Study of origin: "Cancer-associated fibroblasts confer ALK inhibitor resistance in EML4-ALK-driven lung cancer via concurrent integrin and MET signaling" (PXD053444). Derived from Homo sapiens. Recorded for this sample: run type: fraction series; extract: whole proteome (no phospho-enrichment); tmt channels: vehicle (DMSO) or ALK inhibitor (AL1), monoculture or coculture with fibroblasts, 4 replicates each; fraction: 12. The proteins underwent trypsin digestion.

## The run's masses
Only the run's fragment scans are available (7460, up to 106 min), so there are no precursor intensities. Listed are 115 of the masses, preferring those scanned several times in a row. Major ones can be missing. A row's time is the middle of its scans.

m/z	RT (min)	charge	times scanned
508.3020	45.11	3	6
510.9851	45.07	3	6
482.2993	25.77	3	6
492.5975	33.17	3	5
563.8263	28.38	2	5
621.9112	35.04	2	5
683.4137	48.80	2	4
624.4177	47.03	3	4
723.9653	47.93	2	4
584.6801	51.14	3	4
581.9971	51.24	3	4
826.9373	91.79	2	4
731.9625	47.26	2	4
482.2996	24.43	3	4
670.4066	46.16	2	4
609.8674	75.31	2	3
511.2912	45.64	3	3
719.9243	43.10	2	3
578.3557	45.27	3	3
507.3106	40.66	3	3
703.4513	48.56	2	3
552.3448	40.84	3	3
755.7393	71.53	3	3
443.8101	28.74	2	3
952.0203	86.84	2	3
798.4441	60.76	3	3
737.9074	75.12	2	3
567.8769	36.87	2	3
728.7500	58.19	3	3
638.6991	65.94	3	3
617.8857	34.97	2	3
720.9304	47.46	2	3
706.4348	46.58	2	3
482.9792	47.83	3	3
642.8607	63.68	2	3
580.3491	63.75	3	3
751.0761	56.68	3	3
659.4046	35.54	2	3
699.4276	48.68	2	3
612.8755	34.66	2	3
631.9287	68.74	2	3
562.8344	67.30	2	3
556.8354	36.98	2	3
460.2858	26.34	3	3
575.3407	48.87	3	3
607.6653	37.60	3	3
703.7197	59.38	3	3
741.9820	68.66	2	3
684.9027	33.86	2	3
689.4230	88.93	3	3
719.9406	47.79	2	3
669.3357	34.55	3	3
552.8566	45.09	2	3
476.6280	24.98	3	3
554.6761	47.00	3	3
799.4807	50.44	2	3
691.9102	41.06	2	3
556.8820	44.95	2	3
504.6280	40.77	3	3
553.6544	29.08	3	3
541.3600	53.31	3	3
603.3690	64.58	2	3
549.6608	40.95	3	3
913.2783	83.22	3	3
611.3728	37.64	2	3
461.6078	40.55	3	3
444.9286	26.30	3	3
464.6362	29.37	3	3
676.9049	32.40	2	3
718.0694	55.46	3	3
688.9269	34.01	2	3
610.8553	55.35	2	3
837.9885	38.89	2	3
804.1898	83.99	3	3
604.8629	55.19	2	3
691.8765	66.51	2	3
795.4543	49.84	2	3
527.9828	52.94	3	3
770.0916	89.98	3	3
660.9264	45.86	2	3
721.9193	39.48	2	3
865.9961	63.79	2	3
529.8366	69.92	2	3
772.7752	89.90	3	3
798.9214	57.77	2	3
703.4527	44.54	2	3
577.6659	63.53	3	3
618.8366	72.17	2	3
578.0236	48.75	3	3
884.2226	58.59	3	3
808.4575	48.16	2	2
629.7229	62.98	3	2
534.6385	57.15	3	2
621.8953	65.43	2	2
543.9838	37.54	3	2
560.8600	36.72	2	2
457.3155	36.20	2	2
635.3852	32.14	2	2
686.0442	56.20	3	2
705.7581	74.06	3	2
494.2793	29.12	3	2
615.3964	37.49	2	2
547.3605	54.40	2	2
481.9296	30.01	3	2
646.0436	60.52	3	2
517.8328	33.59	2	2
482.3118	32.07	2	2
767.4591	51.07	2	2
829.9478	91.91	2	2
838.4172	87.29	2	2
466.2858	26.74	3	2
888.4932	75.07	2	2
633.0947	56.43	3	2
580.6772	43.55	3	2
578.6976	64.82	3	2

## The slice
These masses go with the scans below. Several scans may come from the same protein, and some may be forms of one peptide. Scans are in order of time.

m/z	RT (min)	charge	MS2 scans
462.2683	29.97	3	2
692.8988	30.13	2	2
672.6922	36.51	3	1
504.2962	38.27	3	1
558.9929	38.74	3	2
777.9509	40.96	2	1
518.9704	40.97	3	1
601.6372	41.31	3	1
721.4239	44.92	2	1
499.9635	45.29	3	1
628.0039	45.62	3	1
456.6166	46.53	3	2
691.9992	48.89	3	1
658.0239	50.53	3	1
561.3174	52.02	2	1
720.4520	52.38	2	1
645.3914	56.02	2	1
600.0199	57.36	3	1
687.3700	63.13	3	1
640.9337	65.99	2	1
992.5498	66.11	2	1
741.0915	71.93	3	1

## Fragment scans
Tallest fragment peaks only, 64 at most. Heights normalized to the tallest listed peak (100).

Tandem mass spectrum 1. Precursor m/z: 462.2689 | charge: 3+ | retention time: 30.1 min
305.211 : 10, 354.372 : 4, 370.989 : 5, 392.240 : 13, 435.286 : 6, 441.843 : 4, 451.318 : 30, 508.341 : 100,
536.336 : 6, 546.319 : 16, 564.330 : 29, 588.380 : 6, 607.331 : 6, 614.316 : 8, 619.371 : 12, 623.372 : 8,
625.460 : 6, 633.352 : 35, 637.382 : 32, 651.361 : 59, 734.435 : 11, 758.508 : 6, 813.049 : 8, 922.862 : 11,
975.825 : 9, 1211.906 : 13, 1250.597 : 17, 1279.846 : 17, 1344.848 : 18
Best match: [TMTpro]-SATSPEGK[TMTpro] - 0.99
Assigned peaks: 305.21 -> tag ion | 435.29 -> a2 | 451.32 -> y1 | 508.34 -> y2 | 536.34 -> a3 | 546.32 -> b3-H2O | 564.33 -> b3 | 619.37 -> y3-H2O | 633.35 -> b4-H2O | 637.38 -> y3 | 651.36 -> b4 | 734.44 -> y4

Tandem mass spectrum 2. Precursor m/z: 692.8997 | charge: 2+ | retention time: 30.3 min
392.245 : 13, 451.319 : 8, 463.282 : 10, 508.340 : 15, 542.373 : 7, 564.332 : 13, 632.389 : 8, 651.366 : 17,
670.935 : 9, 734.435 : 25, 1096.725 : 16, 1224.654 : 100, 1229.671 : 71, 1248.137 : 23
Same neutral mass as scan 1, in a different charge state and at about the same time. The peaks in common include that scan's b3, b4, y1, y2 and y4.
Best match: [TMTpro]-SATSPEGK[TMTpro] - 0.99
Assigned peaks: 392.25 -> b1 | 451.32 -> y1 | 463.28 -> b2 | 508.34 -> y2 | 564.33 -> b3 | 651.37 -> b4 | 734.44 -> y4

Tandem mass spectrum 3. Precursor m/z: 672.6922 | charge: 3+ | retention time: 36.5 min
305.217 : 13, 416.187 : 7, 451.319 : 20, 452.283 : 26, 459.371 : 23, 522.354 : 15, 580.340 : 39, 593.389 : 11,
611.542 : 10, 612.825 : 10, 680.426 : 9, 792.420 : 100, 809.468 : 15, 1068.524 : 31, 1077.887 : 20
Best match: [TMTpro]-FQPDGRSDESAAK[TMTpro] - 0.99
Assigned peaks: 305.22 -> tag ion | 416.19 -> internal DGRS | 451.32 -> y1 | 452.28 -> b1 | 522.35 -> y2 | 580.34 -> b2 | 593.39 -> y3 | 612.83 -> y9^2 | 680.43 -> y4 | 792.42 -> b4 | 809.47 -> y5

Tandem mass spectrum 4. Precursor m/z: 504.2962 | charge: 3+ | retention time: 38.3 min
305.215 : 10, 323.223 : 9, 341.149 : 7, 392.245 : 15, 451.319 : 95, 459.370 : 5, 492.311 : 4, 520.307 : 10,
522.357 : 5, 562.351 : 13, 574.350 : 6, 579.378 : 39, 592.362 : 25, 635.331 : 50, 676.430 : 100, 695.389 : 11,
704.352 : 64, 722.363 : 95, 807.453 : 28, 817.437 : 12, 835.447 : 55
Best match: [TMTpro]-SQDSLPQK[TMTpro] - 0.99
Assigned peaks: 305.22 -> tag ion | 392.25 -> b1 | 451.32 -> y1 | 492.31 -> a2 | 520.31 -> b2 | 562.35 -> y2-NH3 | 579.38 -> y2 | 635.33 -> b3 | 676.43 -> y3 | 704.35 -> b4-H2O | 722.36 -> b4 | 807.45 -> a5 | 817.44 -> b5-H2O | 835.45 -> b5

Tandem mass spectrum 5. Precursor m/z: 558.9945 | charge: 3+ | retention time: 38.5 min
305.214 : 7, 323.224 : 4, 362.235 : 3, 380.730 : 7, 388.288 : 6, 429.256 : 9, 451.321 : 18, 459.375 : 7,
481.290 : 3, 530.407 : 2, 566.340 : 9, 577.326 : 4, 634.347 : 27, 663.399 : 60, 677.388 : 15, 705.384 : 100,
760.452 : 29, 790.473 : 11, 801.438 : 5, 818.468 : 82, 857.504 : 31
Best match: [TMTpro]-GSQGAIPPPDK[TMTpro] - 0.99
Assigned peaks: 305.21 -> tag ion | 362.24 -> b1 | 380.73 -> y4^2 | 429.26 -> y5^2 | 451.32 -> y1 | 577.33 -> b3 | 634.35 -> b4 | 663.40 -> y3 | 677.39 -> a5 | 705.38 -> b5 | 760.45 -> y4 | 790.47 -> a6 | 801.44 -> b6-NH3 | 818.47 -> b6 | 857.50 -> y5

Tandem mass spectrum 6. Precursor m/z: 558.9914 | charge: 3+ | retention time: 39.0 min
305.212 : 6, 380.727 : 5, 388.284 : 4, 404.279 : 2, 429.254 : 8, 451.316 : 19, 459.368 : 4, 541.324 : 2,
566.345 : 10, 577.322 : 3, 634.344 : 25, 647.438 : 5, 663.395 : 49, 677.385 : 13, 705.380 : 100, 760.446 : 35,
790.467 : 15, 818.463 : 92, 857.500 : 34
The same precursor as scan 5. Shared peaks include that scan's b5, b6, y1, y3, y4, y4^2, y5 and y5^2.
Best match: [TMTpro]-GSQGAIPPPDK[TMTpro] - 0.99
Assigned peaks: 305.21 -> tag ion | 380.73 -> y4^2 | 429.25 -> y5^2 | 451.32 -> y1 | 566.35 -> y2 | 577.32 -> b3 | 634.34 -> b4 | 663.40 -> y3 | 677.39 -> a5 | 705.38 -> b5 | 760.45 -> y4 | 790.47 -> a6 | 818.46 -> b6 | 857.50 -> y5

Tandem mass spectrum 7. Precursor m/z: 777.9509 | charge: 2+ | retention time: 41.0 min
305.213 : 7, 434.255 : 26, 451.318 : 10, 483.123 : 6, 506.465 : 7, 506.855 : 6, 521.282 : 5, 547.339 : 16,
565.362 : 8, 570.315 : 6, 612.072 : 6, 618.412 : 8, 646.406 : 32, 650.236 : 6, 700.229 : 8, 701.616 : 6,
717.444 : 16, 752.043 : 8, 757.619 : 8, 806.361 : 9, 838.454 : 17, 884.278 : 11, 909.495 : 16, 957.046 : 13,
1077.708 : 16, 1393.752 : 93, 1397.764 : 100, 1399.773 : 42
Best match: [TMTpro]-ELVASGENK[TMTpro] - 0.99
Assigned peaks: 305.21 -> tag ion | 434.26 -> b1 | 451.32 -> y1 | 547.34 -> b2 | 565.36 -> y2 | 618.41 -> a3 | 646.41 -> b3 | 717.44 -> b4 | 838.45 -> y5 | 909.50 -> y6

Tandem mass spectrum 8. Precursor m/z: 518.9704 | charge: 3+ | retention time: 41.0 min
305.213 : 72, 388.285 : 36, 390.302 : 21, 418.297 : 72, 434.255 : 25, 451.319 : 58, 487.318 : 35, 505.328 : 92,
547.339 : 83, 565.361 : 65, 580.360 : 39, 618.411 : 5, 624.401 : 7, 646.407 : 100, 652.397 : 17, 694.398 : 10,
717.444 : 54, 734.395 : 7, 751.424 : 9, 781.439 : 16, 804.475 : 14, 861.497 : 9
The same neutral mass as scan 7, at another charge and at about the same time. Shared peaks include that scan's b1, b2, b3, b4, y1 and y2.
Best match: [TMTpro]-ELVASGENK[TMTpro] - 0.99
Assigned peaks: 305.21 -> tag ion | 434.26 -> b1 | 451.32 -> y1 | 547.34 -> b2 | 565.36 -> y2 | 618.41 -> a3 | 646.41 -> b3 | 694.40 -> y3 | 717.44 -> b4 | 734.40 -> y4-NH3 | 751.42 -> y4 | 804.48 -> b5 | 861.50 -> b6

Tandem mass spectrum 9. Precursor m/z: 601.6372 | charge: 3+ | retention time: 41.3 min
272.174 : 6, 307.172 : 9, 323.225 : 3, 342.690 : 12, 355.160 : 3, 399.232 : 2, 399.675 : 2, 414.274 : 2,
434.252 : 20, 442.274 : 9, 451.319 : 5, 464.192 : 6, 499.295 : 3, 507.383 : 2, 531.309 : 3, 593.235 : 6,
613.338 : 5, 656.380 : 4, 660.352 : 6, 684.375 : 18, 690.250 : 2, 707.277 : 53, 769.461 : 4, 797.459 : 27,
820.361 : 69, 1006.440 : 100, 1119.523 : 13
Best match: [TMTpro]-HGNALWLNEREC[Carbamidomethyl] - 0.99
Assigned peaks: 307.17 -> b3^2 | 342.69 -> b4^2 | 399.23 -> b5^2 | 414.27 -> a1 | 442.27 -> b1 | 464.19 -> y3 | 499.30 -> b2 | 593.24 -> y4 | 613.34 -> b3 | 656.38 -> a4 | 684.38 -> b4 | 690.25 -> y5-NH3 | 707.28 -> y5 | 769.46 -> a5 | 797.46 -> b5 | 820.36 -> y6 | 1006.44 -> y7 | 1119.52 -> y8

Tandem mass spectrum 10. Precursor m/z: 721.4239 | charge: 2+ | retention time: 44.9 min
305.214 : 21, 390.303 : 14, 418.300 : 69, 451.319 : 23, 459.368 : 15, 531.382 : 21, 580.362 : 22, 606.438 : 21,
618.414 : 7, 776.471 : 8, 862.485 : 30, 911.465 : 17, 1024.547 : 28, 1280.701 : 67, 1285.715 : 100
Best match: [TMTpro]-IISEDEK[TMTpro] - 0.99
Assigned peaks: 305.21 -> tag ion | 390.30 -> a1 | 418.30 -> b1 | 451.32 -> y1 | 531.38 -> b2 | 580.36 -> y2 | 618.41 -> b3 | 862.49 -> b5 | 911.47 -> y5 | 1024.55 -> y6

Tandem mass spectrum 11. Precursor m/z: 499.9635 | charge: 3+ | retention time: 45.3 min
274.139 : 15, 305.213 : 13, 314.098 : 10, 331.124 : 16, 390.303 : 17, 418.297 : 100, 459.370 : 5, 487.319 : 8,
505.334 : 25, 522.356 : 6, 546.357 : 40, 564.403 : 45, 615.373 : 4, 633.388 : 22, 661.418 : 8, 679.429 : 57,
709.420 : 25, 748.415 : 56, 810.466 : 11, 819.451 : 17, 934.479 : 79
Best match: [TMTpro]-ISQDADLK[TMTpro] - 0.99
Assigned peaks: 305.21 -> tag ion | 331.12 -> internal SQD | 390.30 -> a1 | 418.30 -> b1 | 487.32 -> b2-H2O | 505.33 -> b2 | 564.40 -> y2 | 615.37 -> b3-H2O | 633.39 -> b3 | 661.42 -> y3-H2O | 679.43 -> y3 | 748.42 -> b4 | 819.45 -> b5 | 934.48 -> b6

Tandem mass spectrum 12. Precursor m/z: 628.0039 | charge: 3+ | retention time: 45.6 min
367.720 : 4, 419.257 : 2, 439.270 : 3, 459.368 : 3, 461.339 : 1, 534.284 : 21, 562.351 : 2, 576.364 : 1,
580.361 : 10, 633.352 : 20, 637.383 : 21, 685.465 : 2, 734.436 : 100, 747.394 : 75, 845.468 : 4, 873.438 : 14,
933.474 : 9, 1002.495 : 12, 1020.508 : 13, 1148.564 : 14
Best match: [TMTpro]-NDVNWSQPGEK[TMTpro] - 0.99
Assigned peaks: 367.72 -> y4^2 | 419.26 -> b1 | 534.28 -> b2 | 562.35 -> y2-H2O | 580.36 -> y2 | 633.35 -> b3 | 637.38 -> y3 | 734.44 -> y4 | 747.39 -> b4 | 845.47 -> y5-NH3 | 933.47 -> b5 | 1002.50 -> b6-H2O | 1020.51 -> b6 | 1148.56 -> b7

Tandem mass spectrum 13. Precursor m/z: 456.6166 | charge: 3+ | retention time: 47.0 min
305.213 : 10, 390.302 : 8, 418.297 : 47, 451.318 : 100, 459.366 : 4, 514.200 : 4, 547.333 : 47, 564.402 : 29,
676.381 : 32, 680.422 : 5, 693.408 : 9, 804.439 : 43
Best match: [TMTpro]-LEEAGIK[TMTpro] - 0.99
Assigned peaks: 305.21 -> tag ion | 390.30 -> a1 | 418.30 -> b1 | 451.32 -> y1 | 564.40 -> y2 | 676.38 -> b3 | 804.44 -> b5

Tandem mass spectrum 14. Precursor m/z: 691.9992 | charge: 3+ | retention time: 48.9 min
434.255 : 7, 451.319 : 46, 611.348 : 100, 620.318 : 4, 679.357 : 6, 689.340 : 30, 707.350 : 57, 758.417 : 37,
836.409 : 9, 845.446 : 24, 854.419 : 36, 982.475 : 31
Best match: [TMTpro]-EEGSFQSC[Carbamidomethyl]SFC[Carbamidomethyl]K[TMTpro] - 0.99
Assigned peaks: 434.26 -> b1 | 451.32 -> y1 | 611.35 -> y2 | 620.32 -> b3 | 679.36 -> a4 | 689.34 -> b4-H2O | 707.35 -> b4 | 758.42 -> y3 | 836.41 -> b5-H2O | 845.45 -> y4 | 854.42 -> b5 | 982.48 -> b6

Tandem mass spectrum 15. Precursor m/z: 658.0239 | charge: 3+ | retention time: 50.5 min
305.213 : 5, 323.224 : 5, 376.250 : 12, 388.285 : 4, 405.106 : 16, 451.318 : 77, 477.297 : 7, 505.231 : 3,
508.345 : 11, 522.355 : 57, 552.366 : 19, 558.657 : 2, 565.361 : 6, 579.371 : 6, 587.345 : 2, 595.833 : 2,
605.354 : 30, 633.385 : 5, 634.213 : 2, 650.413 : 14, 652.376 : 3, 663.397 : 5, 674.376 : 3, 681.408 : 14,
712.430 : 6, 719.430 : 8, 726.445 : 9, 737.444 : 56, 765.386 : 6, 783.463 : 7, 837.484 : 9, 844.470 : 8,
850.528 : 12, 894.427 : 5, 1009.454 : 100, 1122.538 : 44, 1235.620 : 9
Best match: [TMTpro]-ATQC[Carbamidomethyl]EDLLSQAK[TMTpro] - 0.99
Assigned peaks: 305.21 -> tag ion | 376.25 -> b1 | 405.11 -> internal C[Carbamidomethyl]ED | 451.32 -> y1 | 477.30 -> b2 | 522.36 -> y2 | 587.35 -> b3-H2O | 595.83 -> y8-NH3^2 | 605.35 -> b3 | 633.39 -> y3-NH3 | 650.41 -> y3 | 719.43 -> y4-H2O | 737.44 -> y4 | 765.39 -> b4 | 850.53 -> y5 | 894.43 -> b5 | 1009.45 -> b6 | 1122.54 -> b7 | 1235.62 -> b8

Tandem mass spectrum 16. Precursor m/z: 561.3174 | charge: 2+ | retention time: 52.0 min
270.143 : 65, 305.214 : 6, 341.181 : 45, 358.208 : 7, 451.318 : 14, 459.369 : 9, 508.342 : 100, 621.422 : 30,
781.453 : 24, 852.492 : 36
Best match: [Acetyl]-AGVAC[Carbamidomethyl]LGK[TMTpro] - 0.99
Assigned peaks: 270.14 -> b3 | 305.21 -> tag ion | 341.18 -> b4 | 451.32 -> y1 | 508.34 -> y2 | 621.42 -> y3 | 781.45 -> y4 | 852.49 -> y5

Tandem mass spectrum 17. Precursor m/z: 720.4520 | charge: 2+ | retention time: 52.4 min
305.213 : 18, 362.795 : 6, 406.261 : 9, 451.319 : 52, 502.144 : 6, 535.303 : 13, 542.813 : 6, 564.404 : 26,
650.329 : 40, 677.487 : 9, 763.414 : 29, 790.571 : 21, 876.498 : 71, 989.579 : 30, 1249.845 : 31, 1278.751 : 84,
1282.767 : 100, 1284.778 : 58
Best match: [TMTpro]-TEDIIIK[TMTpro] - 0.95
Assigned peaks: 305.21 -> tag ion | 406.26 -> b1 | 451.32 -> y1 | 535.30 -> b2 | 564.40 -> y2 | 650.33 -> b3 | 677.49 -> y3 | 763.41 -> b4 | 790.57 -> y4 | 876.50 -> b5 | 989.58 -> b6

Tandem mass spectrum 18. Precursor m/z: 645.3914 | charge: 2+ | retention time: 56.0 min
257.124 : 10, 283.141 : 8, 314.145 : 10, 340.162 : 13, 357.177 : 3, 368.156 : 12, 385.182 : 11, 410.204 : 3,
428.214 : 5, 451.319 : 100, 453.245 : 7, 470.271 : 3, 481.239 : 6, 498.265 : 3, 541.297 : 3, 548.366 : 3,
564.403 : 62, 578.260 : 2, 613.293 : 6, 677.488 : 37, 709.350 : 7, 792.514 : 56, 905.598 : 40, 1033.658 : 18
Best match: NAAGALDLLK[TMTpro] - 0.99
Assigned peaks: 257.12 -> b3 | 314.15 -> b4 | 357.18 -> internal GALD | 368.16 -> b5-NH3 | 385.18 -> b5 | 451.32 -> y1 | 470.27 -> a6 | 481.24 -> b6-NH3 | 498.27 -> b6 | 564.40 -> y2 | 613.29 -> b7 | 677.49 -> y3 | 709.35 -> b8-NH3 | 792.51 -> y4 | 905.60 -> y5 | 1033.66 -> y7

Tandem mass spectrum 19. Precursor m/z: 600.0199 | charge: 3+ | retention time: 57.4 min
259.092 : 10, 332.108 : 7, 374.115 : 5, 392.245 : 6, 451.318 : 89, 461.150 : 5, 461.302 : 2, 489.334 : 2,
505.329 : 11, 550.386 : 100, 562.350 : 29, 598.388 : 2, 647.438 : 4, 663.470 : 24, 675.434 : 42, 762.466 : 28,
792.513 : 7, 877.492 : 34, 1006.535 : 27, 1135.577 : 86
Best match: [TMTpro]-SLGLSDEEIVK[TMTpro] - 0.99
Assigned peaks: 259.09 -> internal EE | 332.11 -> internal SDE | 392.25 -> b1 | 451.32 -> y1 | 461.15 -> internal SDEE | 505.33 -> b2 | 550.39 -> y2 | 562.35 -> b3 | 647.44 -> a4 | 663.47 -> y3 | 675.43 -> b4 | 762.47 -> b5 | 792.51 -> y4 | 877.49 -> b6 | 1006.54 -> b7 | 1135.58 -> b8

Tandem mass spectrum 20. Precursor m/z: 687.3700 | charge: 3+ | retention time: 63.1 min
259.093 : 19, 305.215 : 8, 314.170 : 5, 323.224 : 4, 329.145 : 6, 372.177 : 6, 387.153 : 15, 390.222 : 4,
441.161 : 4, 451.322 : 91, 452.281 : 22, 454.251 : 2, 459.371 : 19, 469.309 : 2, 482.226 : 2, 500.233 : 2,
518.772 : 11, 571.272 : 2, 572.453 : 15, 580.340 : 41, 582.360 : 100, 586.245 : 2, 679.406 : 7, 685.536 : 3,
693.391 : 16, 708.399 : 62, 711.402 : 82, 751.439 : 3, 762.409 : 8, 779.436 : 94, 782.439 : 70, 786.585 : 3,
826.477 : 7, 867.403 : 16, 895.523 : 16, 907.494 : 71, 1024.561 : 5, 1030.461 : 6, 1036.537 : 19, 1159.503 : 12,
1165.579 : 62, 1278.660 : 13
Best match: [TMTpro]-FQQAQEELAEMK[TMTpro] - 0.99
Assigned peaks: 259.09 -> internal EE | 305.22 -> tag ion | 314.17 -> internal ELA | 329.15 -> internal AQE | 372.18 -> internal EEL | 387.15 -> internal QEE | 451.32 -> y1 | 452.28 -> b1 | 500.23 -> internal QEEL | 580.34 -> b2 | 582.36 -> y2 | 693.39 -> y3-H2O | 708.40 -> b3 | 711.40 -> y3 | 751.44 -> a4 | 762.41 -> b4-NH3 | 779.44 -> b4 | 782.44 -> y4 | 895.52 -> y5 | 907.49 -> b5 | 1024.56 -> y6 | 1036.54 -> b6 | 1165.58 -> b7 | 1278.66 -> b8

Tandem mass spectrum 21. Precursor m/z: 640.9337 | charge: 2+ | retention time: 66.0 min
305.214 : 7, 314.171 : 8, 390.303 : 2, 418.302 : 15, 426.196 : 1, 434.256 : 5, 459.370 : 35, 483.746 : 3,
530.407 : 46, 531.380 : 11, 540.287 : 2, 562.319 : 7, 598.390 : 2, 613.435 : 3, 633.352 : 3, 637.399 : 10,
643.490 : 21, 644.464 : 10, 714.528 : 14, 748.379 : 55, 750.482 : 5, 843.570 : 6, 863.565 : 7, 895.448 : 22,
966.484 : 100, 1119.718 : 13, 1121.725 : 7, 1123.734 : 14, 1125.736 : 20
Best match: not identified

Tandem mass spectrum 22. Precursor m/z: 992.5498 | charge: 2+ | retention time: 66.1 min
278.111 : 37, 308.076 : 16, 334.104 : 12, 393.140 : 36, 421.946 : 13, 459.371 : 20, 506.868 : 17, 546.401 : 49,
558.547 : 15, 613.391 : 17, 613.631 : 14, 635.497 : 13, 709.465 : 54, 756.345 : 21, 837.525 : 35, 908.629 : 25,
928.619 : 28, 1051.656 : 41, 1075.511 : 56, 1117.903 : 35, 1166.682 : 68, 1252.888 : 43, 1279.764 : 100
Best match: unassigned

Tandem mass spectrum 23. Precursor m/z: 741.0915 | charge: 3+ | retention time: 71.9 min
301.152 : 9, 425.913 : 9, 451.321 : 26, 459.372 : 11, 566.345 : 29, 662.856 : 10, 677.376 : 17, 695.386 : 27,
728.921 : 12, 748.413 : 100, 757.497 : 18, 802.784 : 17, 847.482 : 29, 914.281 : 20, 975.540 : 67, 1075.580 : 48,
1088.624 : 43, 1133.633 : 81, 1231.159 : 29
Best match: [TMTpro]-EGSVAVQIPDLLEDK[TMTpro] - 0.99
Assigned peaks: 451.32 -> y1 | 566.35 -> y2 | 677.38 -> b4 | 695.39 -> y3 | 748.41 -> b5 | 847.48 -> b6 | 975.54 -> b7 | 1088.62 -> b8 | 1133.63 -> y7

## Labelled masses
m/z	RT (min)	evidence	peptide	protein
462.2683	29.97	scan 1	[TMTpro]-SATSPEGK[TMTpro]	EEF2
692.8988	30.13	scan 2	[TMTpro]-SATSPEGK[TMTpro]	EEF2
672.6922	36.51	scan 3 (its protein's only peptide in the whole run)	[TMTpro]-FQPDGRSDESAAK[TMTpro]	PUM3 (rests on one peptide)
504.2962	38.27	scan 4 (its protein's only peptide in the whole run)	[TMTpro]-SQDSLPQK[TMTpro]	MAN2A1 (rests on one peptide)
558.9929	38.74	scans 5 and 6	[TMTpro]-GSQGAIPPPDK[TMTpro]	GREM1
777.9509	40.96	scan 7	[TMTpro]-ELVASGENK[TMTpro]	GLS
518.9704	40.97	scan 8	[TMTpro]-ELVASGENK[TMTpro]	GLS
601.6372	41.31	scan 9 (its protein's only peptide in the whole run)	[TMTpro]-HGNALWLNEREC[Carbamidomethyl]	PCCA (rests on one peptide)
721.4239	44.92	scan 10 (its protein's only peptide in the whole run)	[TMTpro]-IISEDEK[TMTpro]	STK10 (rests on one peptide)
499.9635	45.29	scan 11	[TMTpro]-ISQDADLK[TMTpro]	RAI14
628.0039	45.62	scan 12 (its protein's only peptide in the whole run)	[TMTpro]-NDVNWSQPGEK[TMTpro]	PICALM (rests on one peptide)
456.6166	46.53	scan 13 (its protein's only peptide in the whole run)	[TMTpro]-LEEAGIK[TMTpro]	TENT5C (rests on one peptide)
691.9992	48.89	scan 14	[TMTpro]-EEGSFQSC[Carbamidomethyl]SFC[Carbamidomethyl]K[TMTpro]	GREM1
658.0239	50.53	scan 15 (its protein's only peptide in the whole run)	[TMTpro]-ATQC[Carbamidomethyl]EDLLSQAK[TMTpro]	ASAP1 (rests on one peptide)
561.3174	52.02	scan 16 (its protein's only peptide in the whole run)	[Acetyl]-AGVAC[Carbamidomethyl]LGK[TMTpro]	NFKBIB (rests on one peptide)
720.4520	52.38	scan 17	[TMTpro]-TEDIIIK[TMTpro]	LARS1 (or a close relative)
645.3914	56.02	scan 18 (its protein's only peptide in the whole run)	NAAGALDLLK[TMTpro]	TCEA1 (rests on one peptide)
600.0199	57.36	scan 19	[TMTpro]-SLGLSDEEIVK[TMTpro]	LARS1
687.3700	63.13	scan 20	[TMTpro]-FQQAQEELAEMK[TMTpro]	RAI14
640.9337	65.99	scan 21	unknown	-
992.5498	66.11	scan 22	unknown	-
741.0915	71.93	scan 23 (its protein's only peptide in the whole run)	[TMTpro]-EGSVAVQIPDLLEDK[TMTpro]	MAP4 (rests on one peptide)

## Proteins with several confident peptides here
- Scans 5, 6 and 14: 2 peptides of Gremlin-1 (GREM1, O60565). These scans cover residues 28-38 and 134-145 of its 184 residues.
- Scans 11 and 20: 2 peptides of Ankycorbin (RAI14, Q9P0K7). These scans cover residues 241-248 and 856-867 of its 980 residues.
- Scans 17 and 19: 2 peptides of Leucine--tRNA ligase, cytoplasmic (LARS1, Q9P2J5). These scans cover residues 131-137 and 163-173 of its 1176 residues. 1 of the peptides could also come from a close relative.